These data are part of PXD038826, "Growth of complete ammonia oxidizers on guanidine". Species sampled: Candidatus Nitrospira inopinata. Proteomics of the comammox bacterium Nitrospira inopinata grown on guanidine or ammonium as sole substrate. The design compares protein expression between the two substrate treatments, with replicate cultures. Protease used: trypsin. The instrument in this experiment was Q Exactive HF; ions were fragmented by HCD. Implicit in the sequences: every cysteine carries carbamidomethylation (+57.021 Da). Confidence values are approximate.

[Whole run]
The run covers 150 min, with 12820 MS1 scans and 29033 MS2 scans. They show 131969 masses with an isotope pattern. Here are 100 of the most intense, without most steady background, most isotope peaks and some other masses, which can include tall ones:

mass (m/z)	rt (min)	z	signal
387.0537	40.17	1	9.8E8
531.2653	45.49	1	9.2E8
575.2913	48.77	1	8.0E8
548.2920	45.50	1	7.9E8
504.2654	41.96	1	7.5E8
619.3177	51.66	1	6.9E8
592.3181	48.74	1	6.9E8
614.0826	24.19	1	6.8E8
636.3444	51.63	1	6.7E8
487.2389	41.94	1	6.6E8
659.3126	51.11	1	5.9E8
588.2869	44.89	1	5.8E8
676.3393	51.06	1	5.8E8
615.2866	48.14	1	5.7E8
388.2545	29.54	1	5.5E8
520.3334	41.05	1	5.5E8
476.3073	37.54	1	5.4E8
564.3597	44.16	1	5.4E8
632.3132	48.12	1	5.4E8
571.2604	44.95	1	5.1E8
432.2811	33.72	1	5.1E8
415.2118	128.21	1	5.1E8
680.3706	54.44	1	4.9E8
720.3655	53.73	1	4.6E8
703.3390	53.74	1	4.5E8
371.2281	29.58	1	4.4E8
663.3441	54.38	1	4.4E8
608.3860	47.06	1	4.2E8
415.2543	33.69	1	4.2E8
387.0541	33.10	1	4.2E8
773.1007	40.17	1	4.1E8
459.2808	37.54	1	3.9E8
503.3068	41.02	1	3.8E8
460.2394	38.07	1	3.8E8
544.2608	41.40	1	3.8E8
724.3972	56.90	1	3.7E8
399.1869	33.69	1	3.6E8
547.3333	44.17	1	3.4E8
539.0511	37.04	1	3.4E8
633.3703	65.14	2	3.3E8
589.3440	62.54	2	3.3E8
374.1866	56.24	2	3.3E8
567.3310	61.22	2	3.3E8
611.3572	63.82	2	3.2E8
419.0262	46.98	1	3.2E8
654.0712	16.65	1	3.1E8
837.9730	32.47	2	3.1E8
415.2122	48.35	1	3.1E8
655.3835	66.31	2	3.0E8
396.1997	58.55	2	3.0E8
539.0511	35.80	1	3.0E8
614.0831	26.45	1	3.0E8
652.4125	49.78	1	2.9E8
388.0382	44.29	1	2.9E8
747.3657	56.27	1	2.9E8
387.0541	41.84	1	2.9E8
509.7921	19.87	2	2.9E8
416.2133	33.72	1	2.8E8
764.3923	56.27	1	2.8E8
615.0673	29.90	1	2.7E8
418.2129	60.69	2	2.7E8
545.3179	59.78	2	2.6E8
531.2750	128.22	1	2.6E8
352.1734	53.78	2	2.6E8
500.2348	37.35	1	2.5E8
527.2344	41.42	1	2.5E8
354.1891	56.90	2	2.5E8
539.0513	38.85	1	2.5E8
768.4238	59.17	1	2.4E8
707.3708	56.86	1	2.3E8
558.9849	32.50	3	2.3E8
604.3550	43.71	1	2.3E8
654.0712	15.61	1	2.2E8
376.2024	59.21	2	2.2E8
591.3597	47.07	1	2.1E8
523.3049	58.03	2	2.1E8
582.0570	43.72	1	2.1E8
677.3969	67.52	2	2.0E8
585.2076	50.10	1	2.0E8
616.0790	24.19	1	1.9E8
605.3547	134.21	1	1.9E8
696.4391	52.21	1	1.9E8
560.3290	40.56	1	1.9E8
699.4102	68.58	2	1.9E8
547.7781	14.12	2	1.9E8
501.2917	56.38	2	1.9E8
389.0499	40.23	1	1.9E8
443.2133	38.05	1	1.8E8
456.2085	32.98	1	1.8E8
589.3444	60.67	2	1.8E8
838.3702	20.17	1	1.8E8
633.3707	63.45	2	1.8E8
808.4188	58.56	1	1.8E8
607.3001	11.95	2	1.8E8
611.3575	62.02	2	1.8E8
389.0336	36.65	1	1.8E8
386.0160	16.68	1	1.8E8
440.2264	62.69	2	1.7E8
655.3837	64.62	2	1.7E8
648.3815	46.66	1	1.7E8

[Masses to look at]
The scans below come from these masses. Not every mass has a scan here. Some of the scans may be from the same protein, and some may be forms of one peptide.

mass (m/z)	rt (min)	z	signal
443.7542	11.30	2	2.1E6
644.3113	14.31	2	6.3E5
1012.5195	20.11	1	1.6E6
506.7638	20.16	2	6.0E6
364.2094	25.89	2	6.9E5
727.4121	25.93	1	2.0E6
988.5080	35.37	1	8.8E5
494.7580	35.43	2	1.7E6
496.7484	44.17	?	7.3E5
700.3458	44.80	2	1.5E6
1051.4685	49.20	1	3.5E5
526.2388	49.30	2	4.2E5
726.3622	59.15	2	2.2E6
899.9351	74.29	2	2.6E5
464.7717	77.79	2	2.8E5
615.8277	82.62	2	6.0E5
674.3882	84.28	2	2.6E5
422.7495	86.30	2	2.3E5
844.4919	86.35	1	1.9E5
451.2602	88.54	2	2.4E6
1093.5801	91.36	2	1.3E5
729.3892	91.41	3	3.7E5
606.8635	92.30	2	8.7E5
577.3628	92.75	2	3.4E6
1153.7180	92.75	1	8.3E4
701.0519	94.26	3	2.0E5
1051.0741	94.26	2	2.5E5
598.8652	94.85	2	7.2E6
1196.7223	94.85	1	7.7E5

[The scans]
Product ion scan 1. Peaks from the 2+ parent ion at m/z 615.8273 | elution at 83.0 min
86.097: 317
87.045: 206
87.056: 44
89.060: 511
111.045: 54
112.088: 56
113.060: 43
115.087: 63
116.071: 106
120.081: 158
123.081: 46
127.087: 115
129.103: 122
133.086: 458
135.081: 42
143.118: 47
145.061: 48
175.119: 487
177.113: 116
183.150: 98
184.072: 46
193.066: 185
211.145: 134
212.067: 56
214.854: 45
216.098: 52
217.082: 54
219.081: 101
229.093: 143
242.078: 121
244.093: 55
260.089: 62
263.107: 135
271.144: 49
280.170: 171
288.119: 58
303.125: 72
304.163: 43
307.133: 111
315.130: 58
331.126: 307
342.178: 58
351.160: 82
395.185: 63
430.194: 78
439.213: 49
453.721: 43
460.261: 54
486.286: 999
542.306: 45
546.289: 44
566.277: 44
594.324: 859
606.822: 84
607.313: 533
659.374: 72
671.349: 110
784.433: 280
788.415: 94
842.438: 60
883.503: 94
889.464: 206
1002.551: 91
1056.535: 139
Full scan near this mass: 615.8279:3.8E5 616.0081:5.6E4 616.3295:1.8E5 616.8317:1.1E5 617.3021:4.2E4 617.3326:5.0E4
First choice: (+43.01)-TDAVLERVER
Assignment confidence: very likely
Peak identities:
ion	m/z
imm. L/I	86.097
imm. R-NH3	112.088
b1	145.061
y1	175.119
b2-H2O	242.078
b2	260.089
y2	304.163
b3	331.126
b4	430.194
y8++	486.286
y4-NH3	542.306
precursor-H2O++	606.822
precursor-NH3++	607.313
y5-NH3	671.349
y6-NH3	784.433
y7-NH3	883.503
b9	1056.535

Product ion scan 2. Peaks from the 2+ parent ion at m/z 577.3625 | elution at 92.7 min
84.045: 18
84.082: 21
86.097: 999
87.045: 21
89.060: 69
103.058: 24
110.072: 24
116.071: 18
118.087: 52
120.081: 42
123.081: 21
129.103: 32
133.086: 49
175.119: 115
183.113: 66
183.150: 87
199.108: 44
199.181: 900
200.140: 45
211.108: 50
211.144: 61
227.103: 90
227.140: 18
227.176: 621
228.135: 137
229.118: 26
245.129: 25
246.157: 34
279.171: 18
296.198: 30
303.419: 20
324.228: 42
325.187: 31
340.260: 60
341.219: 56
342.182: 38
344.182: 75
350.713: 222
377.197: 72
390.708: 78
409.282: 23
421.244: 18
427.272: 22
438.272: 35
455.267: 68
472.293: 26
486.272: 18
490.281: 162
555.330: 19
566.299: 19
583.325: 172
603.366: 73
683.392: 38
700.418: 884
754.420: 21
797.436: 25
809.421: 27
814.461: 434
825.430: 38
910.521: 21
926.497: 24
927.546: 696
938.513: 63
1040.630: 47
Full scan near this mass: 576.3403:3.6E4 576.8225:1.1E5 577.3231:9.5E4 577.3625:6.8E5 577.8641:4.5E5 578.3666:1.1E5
First choice: IILNPILMAR
Assignment confidence: near certain
Peak identities:
ion	m/z
imm. L/I	86.097
y1	175.119
int(PI-CO)	183.150
a2	199.181
int(LN-CO)	200.140
int(PI)	211.144
b2	227.176
int(LN)	228.135
y2	246.157
int(PIL)	324.228
int(LNP)	325.187
b3	340.260
int(ILN)	341.219
y6++	350.713
y3	377.197
int(ILNP)	438.272
int(PILM)	455.267
y4	490.281
y5	603.366
y6-NH3	683.392
y6	700.418
y7-NH3	797.436
y7	814.461
y8-NH3	910.521
y8	927.546
y9	1040.630

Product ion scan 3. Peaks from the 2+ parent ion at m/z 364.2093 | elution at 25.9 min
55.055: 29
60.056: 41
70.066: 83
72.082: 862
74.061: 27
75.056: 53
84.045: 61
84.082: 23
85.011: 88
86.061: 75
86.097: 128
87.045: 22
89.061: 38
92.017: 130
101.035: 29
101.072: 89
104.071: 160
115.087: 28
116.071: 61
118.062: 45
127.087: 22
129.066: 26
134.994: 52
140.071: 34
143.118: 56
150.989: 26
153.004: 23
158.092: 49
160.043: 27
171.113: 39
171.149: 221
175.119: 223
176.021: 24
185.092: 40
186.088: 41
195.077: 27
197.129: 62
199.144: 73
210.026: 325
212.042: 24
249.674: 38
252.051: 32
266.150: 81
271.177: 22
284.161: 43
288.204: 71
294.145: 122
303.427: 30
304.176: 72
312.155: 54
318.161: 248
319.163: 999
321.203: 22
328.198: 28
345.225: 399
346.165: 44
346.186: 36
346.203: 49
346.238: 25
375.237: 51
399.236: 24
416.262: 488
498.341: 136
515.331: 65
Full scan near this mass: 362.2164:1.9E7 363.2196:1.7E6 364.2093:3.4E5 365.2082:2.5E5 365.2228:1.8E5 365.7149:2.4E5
First choice: (-17.03)-QTVAGLR
Assignment confidence: near certain
Peak identities:
ion	m/z
imm. V	72.082
imm. T	74.061
a1	84.045
imm. L/I	86.097
imm. Q	101.072
int(AG)	129.066
int(VA-CO)	143.118
y1-NH3	158.092
int(VA)	171.113
y1	175.119
a2	185.092
b2-H2O	195.077
y2-NH3	271.177
a3	284.161
y2	288.204
b3-H2O	294.145
b3	312.155
y3-NH3	328.198
y3	345.225
y4-NH3	399.236
y4	416.262
y5	515.331

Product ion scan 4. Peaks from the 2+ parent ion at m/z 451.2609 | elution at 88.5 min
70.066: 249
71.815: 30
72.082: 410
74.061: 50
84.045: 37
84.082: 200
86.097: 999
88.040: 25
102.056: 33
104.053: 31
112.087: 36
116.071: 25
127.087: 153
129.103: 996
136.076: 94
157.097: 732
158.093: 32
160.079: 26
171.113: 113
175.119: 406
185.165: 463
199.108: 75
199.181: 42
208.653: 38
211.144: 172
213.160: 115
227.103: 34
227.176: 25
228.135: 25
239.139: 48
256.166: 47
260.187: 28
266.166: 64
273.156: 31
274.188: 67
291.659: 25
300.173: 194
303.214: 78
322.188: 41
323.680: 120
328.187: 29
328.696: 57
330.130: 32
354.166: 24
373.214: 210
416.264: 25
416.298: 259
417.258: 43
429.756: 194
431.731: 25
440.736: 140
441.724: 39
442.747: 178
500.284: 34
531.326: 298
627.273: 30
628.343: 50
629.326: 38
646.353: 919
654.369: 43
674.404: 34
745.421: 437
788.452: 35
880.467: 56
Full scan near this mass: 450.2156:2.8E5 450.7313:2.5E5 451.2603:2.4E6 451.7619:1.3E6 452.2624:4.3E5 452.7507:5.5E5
First choice: (+43.01)-LVDDLKR
Assignment confidence: likely
Peak identities:
ion	m/z
imm. V	72.082
imm. K-NH3	84.082
imm. L/I	86.097
imm. D	88.040
imm. R-NH3	112.087
a1	129.103
b1	157.097
y1-NH3	158.093
y1	175.119
b2	256.166
y4++	266.166
y2	303.214
y5++	323.680
int(VDD)	330.130
y6++	373.214
y3	416.298
precursor-NH3++	442.747
y4	531.326
y5-H2O	628.343
y5-NH3	629.326
y5	646.353
y6	745.421

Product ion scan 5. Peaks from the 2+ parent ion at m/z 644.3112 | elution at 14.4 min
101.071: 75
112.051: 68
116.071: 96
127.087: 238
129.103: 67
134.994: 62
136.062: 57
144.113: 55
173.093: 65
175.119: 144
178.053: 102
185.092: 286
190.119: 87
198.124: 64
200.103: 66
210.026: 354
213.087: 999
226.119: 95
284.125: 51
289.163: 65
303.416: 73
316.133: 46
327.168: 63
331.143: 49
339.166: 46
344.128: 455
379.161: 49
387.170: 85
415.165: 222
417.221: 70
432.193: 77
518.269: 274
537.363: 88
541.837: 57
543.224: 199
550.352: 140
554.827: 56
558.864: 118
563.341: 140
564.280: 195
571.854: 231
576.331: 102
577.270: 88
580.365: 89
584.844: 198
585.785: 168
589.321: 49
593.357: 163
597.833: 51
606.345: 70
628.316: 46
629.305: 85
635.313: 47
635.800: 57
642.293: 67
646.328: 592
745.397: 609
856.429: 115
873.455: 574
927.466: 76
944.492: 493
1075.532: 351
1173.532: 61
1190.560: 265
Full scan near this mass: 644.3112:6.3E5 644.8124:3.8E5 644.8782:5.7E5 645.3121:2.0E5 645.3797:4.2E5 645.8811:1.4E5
First choice: PDMAQVQTQNR
Assignment confidence: near certain
Peak identities:
ion	m/z
imm. Q	101.071
y1	175.119
a2	185.092
int(AQ)	200.103
b2	213.087
y2	289.163
a3	316.133
int(MAQ)	331.143
b3	344.128
a4	387.170
b4	415.165
y3	417.221
y4	518.269
b5	543.224
y5-H2O	628.316
y5-NH3	629.305
precursor-NH3++	635.800
b6	642.293
y5	646.328
y6	745.397
y7-NH3	856.429
y7	873.455
y8-NH3	927.466
y8	944.492
y9	1075.532
y10-NH3	1173.532
y10	1190.560

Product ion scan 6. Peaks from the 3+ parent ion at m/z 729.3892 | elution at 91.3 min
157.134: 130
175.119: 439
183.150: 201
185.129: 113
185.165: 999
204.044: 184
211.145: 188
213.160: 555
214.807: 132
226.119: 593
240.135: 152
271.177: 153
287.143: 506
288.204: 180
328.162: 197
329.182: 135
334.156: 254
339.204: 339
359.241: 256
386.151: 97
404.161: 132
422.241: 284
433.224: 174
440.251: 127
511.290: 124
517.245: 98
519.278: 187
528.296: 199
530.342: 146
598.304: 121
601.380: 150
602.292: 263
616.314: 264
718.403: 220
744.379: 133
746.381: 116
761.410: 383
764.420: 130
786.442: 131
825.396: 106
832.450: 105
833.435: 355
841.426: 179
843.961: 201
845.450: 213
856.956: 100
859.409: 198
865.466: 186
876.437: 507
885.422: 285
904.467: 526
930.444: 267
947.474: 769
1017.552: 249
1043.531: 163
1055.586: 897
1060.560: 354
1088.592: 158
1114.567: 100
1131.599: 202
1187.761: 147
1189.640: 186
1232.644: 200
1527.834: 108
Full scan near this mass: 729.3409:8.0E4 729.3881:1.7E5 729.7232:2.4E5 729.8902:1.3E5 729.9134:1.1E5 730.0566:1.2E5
First choice: IVSGAGMPQLTAIADCAK(+43.01)ALR
Assignment confidence: very likely
Peak identities:
ion	m/z
int(AI-CO)	157.134
y1	175.119
int(AI)	185.129
a2	185.165
b2	213.160
int(PQ)	226.119
y2-NH3	271.177
y2	288.204
b4-H2O	339.204
y3	359.241
int(PQLT)	440.251
int(PQLTA)	511.290
y4	530.342
b7-H2O	598.304
y5	601.380
b7	616.314
y6-NH3	744.379
y6	761.410
b9	841.426
y7-NH3	859.409
y7	876.437
y8-NH3	930.444
y8	947.474
y9-NH3	1043.531
y9	1060.560
y10-NH3	1114.567
y10	1131.599
y11	1232.644

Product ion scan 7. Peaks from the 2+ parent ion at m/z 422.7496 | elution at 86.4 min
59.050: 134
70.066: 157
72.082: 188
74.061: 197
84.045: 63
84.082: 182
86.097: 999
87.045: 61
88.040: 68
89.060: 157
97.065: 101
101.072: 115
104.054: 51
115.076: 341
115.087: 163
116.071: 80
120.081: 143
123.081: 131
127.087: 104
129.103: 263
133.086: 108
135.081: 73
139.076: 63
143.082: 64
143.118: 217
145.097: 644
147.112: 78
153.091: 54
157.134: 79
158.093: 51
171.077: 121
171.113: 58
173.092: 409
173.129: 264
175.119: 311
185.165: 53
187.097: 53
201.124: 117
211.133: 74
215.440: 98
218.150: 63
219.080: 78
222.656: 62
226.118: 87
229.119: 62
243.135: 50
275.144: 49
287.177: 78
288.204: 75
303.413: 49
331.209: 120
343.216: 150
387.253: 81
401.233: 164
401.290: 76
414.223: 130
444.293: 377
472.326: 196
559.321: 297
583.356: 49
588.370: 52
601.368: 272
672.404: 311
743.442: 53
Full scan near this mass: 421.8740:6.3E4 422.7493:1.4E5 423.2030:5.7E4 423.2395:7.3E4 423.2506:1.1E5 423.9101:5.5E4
First choice: TALDLGVR
Assignment confidence: near certain
Peak identities:
ion	m/z
imm. V	72.082
a1	74.061
imm. L/I	86.097
imm. D	88.040
int(LG-CO)	143.118
a2	145.097
y1-NH3	158.093
int(LG)	171.113
b2	173.092
y1	175.119
int(LD-CO)	201.124
int(LD)	229.119
y3	331.209
y4	444.293
y5	559.321
y6	672.404
y7	743.442

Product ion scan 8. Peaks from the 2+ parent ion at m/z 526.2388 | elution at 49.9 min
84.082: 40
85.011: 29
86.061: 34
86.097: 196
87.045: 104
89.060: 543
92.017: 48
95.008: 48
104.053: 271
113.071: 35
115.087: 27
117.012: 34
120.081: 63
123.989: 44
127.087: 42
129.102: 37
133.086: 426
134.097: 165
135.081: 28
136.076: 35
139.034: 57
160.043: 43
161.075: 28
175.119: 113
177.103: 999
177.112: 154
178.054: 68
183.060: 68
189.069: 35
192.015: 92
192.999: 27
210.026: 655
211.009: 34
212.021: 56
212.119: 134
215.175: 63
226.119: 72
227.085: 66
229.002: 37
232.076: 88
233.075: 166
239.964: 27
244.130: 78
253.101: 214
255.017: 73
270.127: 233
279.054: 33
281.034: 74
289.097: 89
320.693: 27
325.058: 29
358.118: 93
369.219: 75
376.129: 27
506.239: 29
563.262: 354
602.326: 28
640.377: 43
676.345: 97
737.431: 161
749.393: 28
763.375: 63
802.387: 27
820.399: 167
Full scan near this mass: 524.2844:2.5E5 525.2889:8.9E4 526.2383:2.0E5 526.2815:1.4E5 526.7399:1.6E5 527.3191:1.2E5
First choice: (+43.01)-GMGSIGAMER
Assignment confidence: very likely
Peak identities:
ion	m/z
imm. L/I	86.097
imm. M	104.053
y1	175.119
b2	232.076
b3	289.097
b4-H2O	358.118
b4	376.129
y4	506.239
y5	563.262
y6	676.345
y7	763.375
y8-H2O	802.387
y8	820.399

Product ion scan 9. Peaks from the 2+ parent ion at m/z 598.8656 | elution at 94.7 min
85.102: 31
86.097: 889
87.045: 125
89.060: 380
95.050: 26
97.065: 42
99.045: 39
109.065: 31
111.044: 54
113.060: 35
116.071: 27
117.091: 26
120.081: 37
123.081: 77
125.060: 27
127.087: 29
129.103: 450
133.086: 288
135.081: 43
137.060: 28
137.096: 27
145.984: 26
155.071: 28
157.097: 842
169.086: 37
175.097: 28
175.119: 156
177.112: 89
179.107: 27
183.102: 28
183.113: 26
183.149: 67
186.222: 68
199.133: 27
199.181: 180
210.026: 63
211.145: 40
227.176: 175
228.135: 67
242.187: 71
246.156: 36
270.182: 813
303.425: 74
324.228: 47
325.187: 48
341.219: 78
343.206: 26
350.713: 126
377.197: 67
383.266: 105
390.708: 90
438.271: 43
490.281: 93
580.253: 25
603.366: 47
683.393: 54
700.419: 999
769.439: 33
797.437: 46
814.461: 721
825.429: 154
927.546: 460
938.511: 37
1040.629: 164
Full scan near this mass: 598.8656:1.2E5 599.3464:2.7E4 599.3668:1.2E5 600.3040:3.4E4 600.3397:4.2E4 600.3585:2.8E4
Compared with scan 2, the neutral mass is about 43.01 Da heavier. The peaks in common include scan 2's y3, y4, y5, y6, y6++, y7, y8 and y9. Shifted by that mass: scan 2's b2 to 270.182, b3 to 383.266.
First choice: (+43.01)-IILNPILMAR
Assignment confidence: very likely
Peak identities:
ion	m/z
imm. L/I	86.097
a1	129.103
b1	157.097
y1	175.119
int(PI-CO)	183.149
int(IL-CO)	199.181
int(PI)	211.145
int(IL)	227.176
int(LN)	228.135
a2	242.187
y2	246.156
b2	270.182
int(PIL)	324.228
int(LNP)	325.187
int(ILN)	341.219
y6++	350.713
y3	377.197
b3	383.266
int(ILNP)	438.271
y4	490.281
y5	603.366
y6-NH3	683.393
y6	700.419
y7-NH3	797.437
y7	814.461
y8	927.546
y9	1040.629

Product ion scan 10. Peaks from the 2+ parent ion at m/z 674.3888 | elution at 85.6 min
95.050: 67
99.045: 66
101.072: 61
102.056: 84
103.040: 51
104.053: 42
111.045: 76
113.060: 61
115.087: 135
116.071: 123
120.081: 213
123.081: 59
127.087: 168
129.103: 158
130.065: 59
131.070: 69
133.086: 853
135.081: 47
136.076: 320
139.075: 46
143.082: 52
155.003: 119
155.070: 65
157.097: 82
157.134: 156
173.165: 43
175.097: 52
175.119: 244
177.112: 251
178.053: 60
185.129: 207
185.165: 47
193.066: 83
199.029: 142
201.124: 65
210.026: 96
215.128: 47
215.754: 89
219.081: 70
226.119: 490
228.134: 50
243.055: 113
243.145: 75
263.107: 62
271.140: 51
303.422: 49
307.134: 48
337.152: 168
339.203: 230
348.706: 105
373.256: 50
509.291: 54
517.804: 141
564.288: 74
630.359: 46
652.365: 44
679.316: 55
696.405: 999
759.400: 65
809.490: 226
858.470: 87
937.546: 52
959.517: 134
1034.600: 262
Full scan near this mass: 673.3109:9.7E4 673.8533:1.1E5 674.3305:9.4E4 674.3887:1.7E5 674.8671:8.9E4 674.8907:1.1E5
First choice: LAEPQLPPEVVR
Assignment confidence: near certain
Peak identities:
ion	m/z
imm. Q	101.072
imm. E	102.056
a2	157.134
y1	175.119
b2	185.129
int(PQL)	339.203
y6++	348.706
y3	373.256
y9-NH3++	509.291
y9++	517.804
b6	652.365
y6	696.405
y7	809.490
y8	937.546
y9	1034.600

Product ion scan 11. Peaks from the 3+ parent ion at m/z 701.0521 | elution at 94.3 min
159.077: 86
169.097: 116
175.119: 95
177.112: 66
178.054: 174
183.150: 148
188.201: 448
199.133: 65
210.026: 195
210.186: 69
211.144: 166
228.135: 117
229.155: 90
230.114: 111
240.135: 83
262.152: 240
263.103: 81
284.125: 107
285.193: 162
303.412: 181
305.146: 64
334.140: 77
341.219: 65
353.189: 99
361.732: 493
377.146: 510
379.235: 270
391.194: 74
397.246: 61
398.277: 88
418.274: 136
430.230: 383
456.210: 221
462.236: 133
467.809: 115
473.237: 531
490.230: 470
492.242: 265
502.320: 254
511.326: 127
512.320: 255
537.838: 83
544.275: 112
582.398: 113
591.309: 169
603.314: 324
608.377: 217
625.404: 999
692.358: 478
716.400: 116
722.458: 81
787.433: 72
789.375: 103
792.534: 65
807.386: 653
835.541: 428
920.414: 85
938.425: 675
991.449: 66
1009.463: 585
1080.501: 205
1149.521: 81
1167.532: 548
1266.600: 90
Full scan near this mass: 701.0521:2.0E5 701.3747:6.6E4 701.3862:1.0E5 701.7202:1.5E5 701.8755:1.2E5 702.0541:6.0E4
First choice: (+43.01)-IKINIPLVSAAMDTVTESR
Assignment confidence: very likely
Peak identities:
ion	m/z
int(SA)	159.077
y1	175.119
int(IP-CO)	183.150
int(IP)	211.144
int(IN)	228.135
int(SAA)	230.114
y2	262.152
b2	285.193
int(INI)	341.219
b6++	361.732
y3	391.194
int(PLVS)	397.246
b3	398.277
b7++	418.274
b8++	467.809
y4	492.242
b9-H2O++	502.320
b9++	511.326
b4	512.320
b10-H2O++	537.838
y5	591.309
b5-NH3	608.377
b5	625.404
y6	692.358
b6	722.458
y7-H2O	789.375
y7	807.386
b7	835.541
y8-H2O	920.414
y8	938.425
y9-H2O	991.449
y9	1009.463
y10	1080.501
y11-H2O	1149.521
y11	1167.532
y12	1266.600

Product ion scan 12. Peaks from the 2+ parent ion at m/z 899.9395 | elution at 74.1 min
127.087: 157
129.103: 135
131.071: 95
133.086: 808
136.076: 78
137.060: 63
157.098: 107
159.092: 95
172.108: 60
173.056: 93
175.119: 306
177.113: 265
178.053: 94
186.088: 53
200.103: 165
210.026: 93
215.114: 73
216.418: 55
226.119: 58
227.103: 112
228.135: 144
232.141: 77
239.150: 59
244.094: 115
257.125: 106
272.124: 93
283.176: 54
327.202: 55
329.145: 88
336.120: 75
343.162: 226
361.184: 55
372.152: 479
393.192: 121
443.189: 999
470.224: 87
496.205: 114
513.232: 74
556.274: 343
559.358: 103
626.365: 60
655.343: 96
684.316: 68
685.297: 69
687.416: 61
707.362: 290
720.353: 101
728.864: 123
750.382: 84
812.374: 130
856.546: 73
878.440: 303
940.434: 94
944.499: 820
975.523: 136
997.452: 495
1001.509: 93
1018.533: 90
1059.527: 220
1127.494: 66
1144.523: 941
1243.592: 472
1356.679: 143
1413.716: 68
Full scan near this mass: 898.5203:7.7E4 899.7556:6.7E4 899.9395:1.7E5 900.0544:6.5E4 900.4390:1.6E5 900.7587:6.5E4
First choice: (+43.01)-GVGDALVFGQQQYSMR
Assignment confidence: very likely
Peak identities:
ion	m/z
int(VG-CO)	129.103
imm. Y	136.076
int(VG)	157.098
a2	172.108
int(GD)	173.056
y1	175.119
int(GQ)	186.088
b2	200.103
int(GDA)	244.094
b3	257.125
int(VGD)	272.124
int(VGDA)	343.162
b4	372.152
y3	393.192
b5	443.189
b6	556.274
b7	655.343
y5	684.316
y6	812.374
y7	940.434
y8	997.452
y9-NH3	1127.494
y9	1144.523
y11	1356.679

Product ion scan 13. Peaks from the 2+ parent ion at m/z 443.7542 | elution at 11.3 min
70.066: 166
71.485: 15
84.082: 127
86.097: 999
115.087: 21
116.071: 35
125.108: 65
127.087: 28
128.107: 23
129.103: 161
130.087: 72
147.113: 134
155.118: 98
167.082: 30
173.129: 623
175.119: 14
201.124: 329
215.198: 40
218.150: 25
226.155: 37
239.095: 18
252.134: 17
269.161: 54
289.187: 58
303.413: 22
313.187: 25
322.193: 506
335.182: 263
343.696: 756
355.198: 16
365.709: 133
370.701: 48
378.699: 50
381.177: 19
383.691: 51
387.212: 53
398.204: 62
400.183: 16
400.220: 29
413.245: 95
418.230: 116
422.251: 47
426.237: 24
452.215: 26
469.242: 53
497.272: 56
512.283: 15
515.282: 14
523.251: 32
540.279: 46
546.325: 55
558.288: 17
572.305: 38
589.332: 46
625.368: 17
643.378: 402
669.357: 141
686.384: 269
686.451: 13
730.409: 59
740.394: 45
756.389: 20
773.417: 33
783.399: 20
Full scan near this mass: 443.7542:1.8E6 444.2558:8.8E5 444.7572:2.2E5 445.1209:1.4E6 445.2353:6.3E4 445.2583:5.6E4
First choice: (+43.01)-LSPKEAAK
Assignment confidence: likely
Peak identities:
ion	m/z
imm. P	70.066
imm. K-NH3	84.082
imm. L/I	86.097
a1	129.103
y1-NH3	130.087
y1	147.113
y2-NH3	201.124
y2	218.150
int(PK)	226.155
y3	289.187
a3	313.187
y6++	322.193
b6++	335.182
int(PKE)	355.198
y7++	365.709
b7++	370.701
y4-H2O	400.220
y4	418.230
int(PKEA)	426.237
int(PKEAA)	497.272
y5	546.325
y6-H2O	625.368
y6	643.378
b6	669.357
y7	730.409
b7	740.394

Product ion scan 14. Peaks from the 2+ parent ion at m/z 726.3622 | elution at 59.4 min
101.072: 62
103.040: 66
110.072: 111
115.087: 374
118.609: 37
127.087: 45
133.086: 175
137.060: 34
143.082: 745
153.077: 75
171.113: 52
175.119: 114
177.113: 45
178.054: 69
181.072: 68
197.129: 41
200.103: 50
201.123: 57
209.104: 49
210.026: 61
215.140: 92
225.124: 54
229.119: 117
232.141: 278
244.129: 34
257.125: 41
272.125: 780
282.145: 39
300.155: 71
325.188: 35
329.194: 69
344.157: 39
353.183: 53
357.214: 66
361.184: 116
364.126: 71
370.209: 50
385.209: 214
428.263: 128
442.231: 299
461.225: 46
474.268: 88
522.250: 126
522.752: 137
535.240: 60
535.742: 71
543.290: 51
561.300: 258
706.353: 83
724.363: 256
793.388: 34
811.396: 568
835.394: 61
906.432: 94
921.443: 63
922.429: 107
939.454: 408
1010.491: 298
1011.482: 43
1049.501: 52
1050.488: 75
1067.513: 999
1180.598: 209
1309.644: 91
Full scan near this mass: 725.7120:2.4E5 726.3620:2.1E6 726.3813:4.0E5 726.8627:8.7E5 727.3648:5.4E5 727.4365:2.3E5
First choice: (+43.01)-VELGAQSYSLEGR
Assignment confidence: very likely
Peak identities:
ion	m/z
imm. Q	101.072
a1	115.087
b1	143.082
int(LG)	171.113
y1	175.119
int(AQ)	200.103
int(SL)	201.123
y2	232.141
a2	244.129
int(GAQ)	257.125
b2	272.125
int(ELG-H2O)	282.145
int(ELG)	300.155
y3-NH3	344.157
a3	357.214
y3	361.184
int(LGAQ)	370.209
b3	385.209
b4	442.231
y8-H2O++	461.225
y4	474.268
y5-H2O	543.290
y5	561.300
y6-H2O	706.353
y6	724.363
y7-H2O	793.388
y7	811.396
y8-H2O	921.443
y8-NH3	922.429
y8	939.454
y9	1010.491
y10-H2O	1049.501
y10-NH3	1050.488
y10	1067.513
y11	1180.598
y12	1309.644

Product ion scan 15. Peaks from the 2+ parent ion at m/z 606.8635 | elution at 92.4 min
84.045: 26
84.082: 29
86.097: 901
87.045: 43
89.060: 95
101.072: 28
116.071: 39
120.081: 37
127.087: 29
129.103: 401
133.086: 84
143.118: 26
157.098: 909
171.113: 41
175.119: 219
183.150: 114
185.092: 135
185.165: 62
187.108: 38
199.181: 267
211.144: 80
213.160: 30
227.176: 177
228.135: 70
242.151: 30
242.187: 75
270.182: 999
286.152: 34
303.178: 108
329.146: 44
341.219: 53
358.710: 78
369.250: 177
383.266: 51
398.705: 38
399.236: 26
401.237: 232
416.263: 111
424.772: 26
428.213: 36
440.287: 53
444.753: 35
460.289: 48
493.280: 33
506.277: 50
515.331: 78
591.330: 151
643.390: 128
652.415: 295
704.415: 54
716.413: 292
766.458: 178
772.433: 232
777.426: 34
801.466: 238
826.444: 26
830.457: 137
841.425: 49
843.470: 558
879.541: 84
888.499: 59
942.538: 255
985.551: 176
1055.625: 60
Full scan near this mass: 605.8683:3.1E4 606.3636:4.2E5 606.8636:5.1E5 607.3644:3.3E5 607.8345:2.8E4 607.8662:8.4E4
Relative to scan 9, the neutral mass is about 16.00 Da heavier. Shared peaks include that scan's b1, b2, b3 and y1. Moved by the same mass, divided by the ion's charge: scan 9's y4 to 506.277, y6 to 716.413, y6++ to 358.710, y7 to 830.457.
First choice: (+43.01)-IILNPILM(+15.99)AR
Assignment confidence: likely
Peak identities:
ion	m/z
imm. L/I	86.097
a1	129.103
b1	157.098
y1	175.119
int(PI-CO)	183.150
int(PI)	211.144
int(LN)	228.135
a2	242.187
b2	270.182
int(ILN)	341.219
y6++	358.710
b3	383.266
y4	506.277
y6-CH4SO	652.415
y6	716.413
y7-CH4SO	766.458
y7	830.457
y8-CH4SO	879.541
Probable co-eluting peptide: LLPSPIMATLR (2+), giving b2 227.176, y4 460.289, y5 591.330, y6 704.415, y7 801.466, y8 888.499, y9 985.551

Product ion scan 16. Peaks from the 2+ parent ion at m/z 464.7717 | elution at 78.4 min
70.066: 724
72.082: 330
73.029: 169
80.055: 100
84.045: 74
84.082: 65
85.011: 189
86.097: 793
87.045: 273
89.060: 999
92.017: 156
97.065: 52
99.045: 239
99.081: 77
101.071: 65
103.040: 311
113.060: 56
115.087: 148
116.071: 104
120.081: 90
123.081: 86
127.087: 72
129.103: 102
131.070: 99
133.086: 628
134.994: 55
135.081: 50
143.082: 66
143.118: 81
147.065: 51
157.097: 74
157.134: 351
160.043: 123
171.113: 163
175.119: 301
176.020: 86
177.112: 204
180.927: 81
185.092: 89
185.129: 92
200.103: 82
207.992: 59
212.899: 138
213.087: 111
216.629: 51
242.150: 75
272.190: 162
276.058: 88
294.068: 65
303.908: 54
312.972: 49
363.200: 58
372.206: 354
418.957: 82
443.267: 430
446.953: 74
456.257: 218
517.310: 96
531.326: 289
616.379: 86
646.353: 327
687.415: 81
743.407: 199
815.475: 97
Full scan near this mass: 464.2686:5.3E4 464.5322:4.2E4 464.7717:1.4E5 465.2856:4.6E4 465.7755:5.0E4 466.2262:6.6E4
First choice: ALPDGSLVR as its M+1 isotope
Assignment confidence: very likely
Peak identities:
ion	m/z
imm. P	70.066
imm. V	72.082
imm. L/I	86.097
a2	157.134
y1	175.119
b2	185.129
y7-H2O++	363.200
y7++	372.206
y5	531.326
y6	646.353
y7	743.407

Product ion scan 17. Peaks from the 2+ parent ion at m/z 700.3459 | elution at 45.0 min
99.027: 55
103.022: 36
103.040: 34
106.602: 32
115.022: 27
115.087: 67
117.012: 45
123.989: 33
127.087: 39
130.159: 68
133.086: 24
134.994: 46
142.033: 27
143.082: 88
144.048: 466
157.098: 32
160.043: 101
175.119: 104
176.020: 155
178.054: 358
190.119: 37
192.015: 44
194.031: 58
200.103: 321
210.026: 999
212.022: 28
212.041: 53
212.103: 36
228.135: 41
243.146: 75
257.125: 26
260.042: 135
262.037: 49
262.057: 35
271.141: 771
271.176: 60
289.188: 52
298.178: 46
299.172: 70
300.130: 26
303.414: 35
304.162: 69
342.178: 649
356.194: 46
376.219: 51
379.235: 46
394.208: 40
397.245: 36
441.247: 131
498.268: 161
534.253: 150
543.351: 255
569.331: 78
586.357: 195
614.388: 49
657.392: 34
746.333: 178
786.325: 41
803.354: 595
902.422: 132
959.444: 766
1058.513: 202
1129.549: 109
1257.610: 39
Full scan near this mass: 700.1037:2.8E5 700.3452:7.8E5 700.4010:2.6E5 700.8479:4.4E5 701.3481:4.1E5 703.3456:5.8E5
First choice: (+43.01)-VGAAVGVGPDTEER
Assignment confidence: very likely
Peak identities:
ion	m/z
a1	115.087
b1	143.082
int(VG)	157.098
y1	175.119
b2	200.103
int(AVG)	228.135
a3	243.146
b3	271.141
int(GAAV)	299.172
y2	304.162
b4	342.178
b5	441.247
b6	498.268
y4	534.253
y6	746.333
y7-NH3	786.325
y7	803.354
y8	902.422
y9	959.444
y10	1058.513
y11	1129.549
y13	1257.610

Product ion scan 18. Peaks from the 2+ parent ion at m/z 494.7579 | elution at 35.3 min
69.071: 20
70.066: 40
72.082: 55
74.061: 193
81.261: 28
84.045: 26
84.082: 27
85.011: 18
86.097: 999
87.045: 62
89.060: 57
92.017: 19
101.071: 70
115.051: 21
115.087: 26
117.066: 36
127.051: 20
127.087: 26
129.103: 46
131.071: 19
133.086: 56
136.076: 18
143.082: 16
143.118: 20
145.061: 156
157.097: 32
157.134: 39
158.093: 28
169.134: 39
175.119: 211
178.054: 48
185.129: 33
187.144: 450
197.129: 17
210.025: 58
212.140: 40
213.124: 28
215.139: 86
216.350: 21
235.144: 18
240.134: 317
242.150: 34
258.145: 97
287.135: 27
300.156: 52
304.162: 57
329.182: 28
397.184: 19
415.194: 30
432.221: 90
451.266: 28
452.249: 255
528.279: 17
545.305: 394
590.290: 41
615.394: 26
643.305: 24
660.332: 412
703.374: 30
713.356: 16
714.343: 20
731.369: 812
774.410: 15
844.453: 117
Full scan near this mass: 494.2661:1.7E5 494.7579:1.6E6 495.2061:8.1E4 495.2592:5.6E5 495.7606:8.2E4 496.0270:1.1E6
First choice: (+43.01)-TIADLQER
Assignment confidence: very likely
Peak identities:
ion	m/z
imm. T	74.061
imm. E-H2O	84.045
imm. L/I	86.097
imm. Q	101.071
a1	117.066
b1	145.061
int(IA-CO)	157.134
y1-NH3	158.093
y1	175.119
int(IA)	185.129
b2-H2O	240.134
int(LQ)	242.150
b2	258.145
y2-NH3	287.135
int(IAD)	300.156
y2	304.162
b3	329.182
y3-NH3	415.194
y3	432.221
y4-NH3	528.279
y4	545.305
y5-NH3	643.305
y5	660.332
y6-H2O	713.356
y6-NH3	714.343
y6	731.369
y7	844.453

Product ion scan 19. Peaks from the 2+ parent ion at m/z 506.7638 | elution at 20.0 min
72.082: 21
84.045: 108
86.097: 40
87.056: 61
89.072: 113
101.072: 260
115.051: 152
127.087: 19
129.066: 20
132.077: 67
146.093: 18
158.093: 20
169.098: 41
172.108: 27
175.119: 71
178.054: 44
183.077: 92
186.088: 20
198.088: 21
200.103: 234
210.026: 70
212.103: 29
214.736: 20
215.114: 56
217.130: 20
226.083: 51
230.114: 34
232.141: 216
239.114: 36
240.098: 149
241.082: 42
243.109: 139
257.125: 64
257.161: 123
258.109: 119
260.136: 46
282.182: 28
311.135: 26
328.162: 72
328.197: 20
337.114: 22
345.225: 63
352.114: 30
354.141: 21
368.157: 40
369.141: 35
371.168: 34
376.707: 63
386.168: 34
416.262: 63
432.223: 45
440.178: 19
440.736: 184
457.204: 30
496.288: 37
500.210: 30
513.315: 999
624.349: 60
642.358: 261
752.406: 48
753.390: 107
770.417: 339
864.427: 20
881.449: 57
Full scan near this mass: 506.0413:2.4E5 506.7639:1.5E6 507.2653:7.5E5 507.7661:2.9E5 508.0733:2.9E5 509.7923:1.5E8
First choice: (+43.01)-AQQEPAIGR
Assignment confidence: very likely
Peak identities:
ion	m/z
imm. E-H2O	84.045
imm. L/I	86.097
a1	87.056
imm. Q	101.072
b1	115.051
y1-NH3	158.093
int(PA)	169.098
y1	175.119
a2	215.114
b2-NH3	226.083
int(QE-CO)	230.114
y2	232.141
int(QE-H2O)	240.098
b2	243.109
int(QQ)	257.125
y5++	257.161
int(QE)	258.109
int(PAI)	282.182
y3-NH3	328.197
y3	345.225
b3-NH3	354.141
int(QQE-H2O)	368.157
b3	371.168
y7-H2O++	376.707
int(QQE)	386.168
y4	416.262
y8-H2O++	440.736
y5-NH3	496.288
b4	500.210
y5	513.315
y6-H2O	624.349
y6	642.358
y7-H2O	752.406
y7-NH3	753.390
y7	770.417
y8-NH3	881.449

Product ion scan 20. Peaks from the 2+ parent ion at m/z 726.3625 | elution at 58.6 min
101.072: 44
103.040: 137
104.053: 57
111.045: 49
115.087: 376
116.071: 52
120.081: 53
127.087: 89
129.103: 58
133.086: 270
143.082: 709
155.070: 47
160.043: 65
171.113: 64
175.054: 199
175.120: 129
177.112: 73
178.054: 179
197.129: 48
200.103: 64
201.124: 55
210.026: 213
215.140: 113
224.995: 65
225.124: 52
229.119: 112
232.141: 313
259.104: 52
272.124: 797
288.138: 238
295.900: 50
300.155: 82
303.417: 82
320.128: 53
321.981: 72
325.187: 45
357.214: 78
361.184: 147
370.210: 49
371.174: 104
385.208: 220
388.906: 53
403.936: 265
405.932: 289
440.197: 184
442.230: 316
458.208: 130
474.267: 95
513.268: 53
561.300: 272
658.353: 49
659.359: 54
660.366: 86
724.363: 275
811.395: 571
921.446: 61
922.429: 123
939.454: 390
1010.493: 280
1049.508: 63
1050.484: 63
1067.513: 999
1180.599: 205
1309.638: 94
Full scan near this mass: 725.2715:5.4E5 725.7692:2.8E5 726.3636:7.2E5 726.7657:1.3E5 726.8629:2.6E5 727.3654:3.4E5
Same precursor as scan 14. Shared peaks include that scan's y5, y6, y7, y8, y9, y10, y11 and y12.
First choice: (+43.01)-VELGAQSYSLEGR
Assignment confidence: very likely
Peak identities:
ion	m/z
imm. Q	101.072
a1	115.087
b1	143.082
int(LG)	171.113
y1	175.120
int(AQ)	200.103
int(SL)	201.124
y2	232.141
b2	272.124
int(ELG)	300.155
a3	357.214
y3	361.184
int(LGAQ)	370.210
b3	385.208
b4	442.230
y4	474.267
b5	513.268
y5	561.300
y6	724.363
y7	811.395
y8-H2O	921.446
y8-NH3	922.429
y8	939.454
y9	1010.493
y10-H2O	1049.508
y10-NH3	1050.484
y10	1067.513
y11	1180.599
y12	1309.638

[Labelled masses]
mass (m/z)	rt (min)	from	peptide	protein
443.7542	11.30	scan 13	(+43.01)-LSPKEAAK (uncertain)	acrB, if the peptide is right
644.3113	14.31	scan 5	PDMAQVQTQNR	acrB
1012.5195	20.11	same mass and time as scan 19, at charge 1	(+43.01)-AQQEPAIGR	acrB
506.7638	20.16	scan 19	(+43.01)-AQQEPAIGR	acrB
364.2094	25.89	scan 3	(-17.03)-QTVAGLR	guaB
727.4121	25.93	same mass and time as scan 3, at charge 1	(-17.03)-QTVAGLR	guaB
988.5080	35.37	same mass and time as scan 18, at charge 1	(+43.01)-TIADLQER	guaB
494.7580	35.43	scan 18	(+43.01)-TIADLQER	guaB
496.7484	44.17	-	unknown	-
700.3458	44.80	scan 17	(+43.01)-VGAAVGVGPDTEER	guaB
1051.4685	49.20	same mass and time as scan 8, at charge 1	(+43.01)-GMGSIGAMER	guaB
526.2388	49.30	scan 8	(+43.01)-GMGSIGAMER	guaB
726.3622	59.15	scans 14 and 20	(+43.01)-VELGAQSYSLEGR	acrB
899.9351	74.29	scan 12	(+43.01)-GVGDALVFGQQQYSMR	acrB
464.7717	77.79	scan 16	ALPDGSLVR as its M+1 isotope	acrB
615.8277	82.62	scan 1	(+43.01)-TDAVLERVER	acrB
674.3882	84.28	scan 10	LAEPQLPPEVVR	acrB
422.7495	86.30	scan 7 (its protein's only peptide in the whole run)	TALDLGVR	Peroxiredoxin family protein (A0A0S4KW11) (rests on one peptide)
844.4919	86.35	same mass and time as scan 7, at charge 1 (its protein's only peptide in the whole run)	TALDLGVR	Peroxiredoxin family protein (A0A0S4KW11) (rests on one peptide)
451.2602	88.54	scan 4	(+43.01)-LVDDLKR (uncertain)	acrB, if the peptide is right
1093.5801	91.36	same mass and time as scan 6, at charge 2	IVSGAGMPQLTAIADCAK(+43.01)ALR	guaB
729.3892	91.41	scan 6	IVSGAGMPQLTAIADCAK(+43.01)ALR	guaB
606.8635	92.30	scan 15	(+43.01)-IILNPILM(+15.99)AR (uncertain)	acrB, if the peptide is right
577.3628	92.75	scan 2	IILNPILMAR	acrB
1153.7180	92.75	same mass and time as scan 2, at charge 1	IILNPILMAR	acrB
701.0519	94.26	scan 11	(+43.01)-IKINIPLVSAAMDTVTESR	guaB
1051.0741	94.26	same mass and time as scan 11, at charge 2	(+43.01)-IKINIPLVSAAMDTVTESR	guaB
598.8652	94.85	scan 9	(+43.01)-IILNPILMAR	acrB
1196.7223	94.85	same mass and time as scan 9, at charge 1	(+43.01)-IILNPILMAR	acrB

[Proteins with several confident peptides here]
- Scans 1, 2, 5, 9, 10, 12, 14, 16, 19 and 20: 8 peptides of Multidrug efflux system protein (acrB, A0A0S4KMK0, Candidatus Nitrospira). These scans cover residues 101-111, 114-125, 172-197, 255-263, 270-282, 584-593 and 703-711 of its 1049 residues. Scans 4, 13 and 15 may belong here too.
- Scans 3, 6, 8, 11, 17 and 18: 6 peptides of Inosine-5'-monophosphate dehydrogenase (guaB, A0A0S4KYN7, Candidatus Nitrospira). These scans cover residues 39-57, 219-232, 308-328, 386-395, 448-455 and 461-467 of its 488 residues.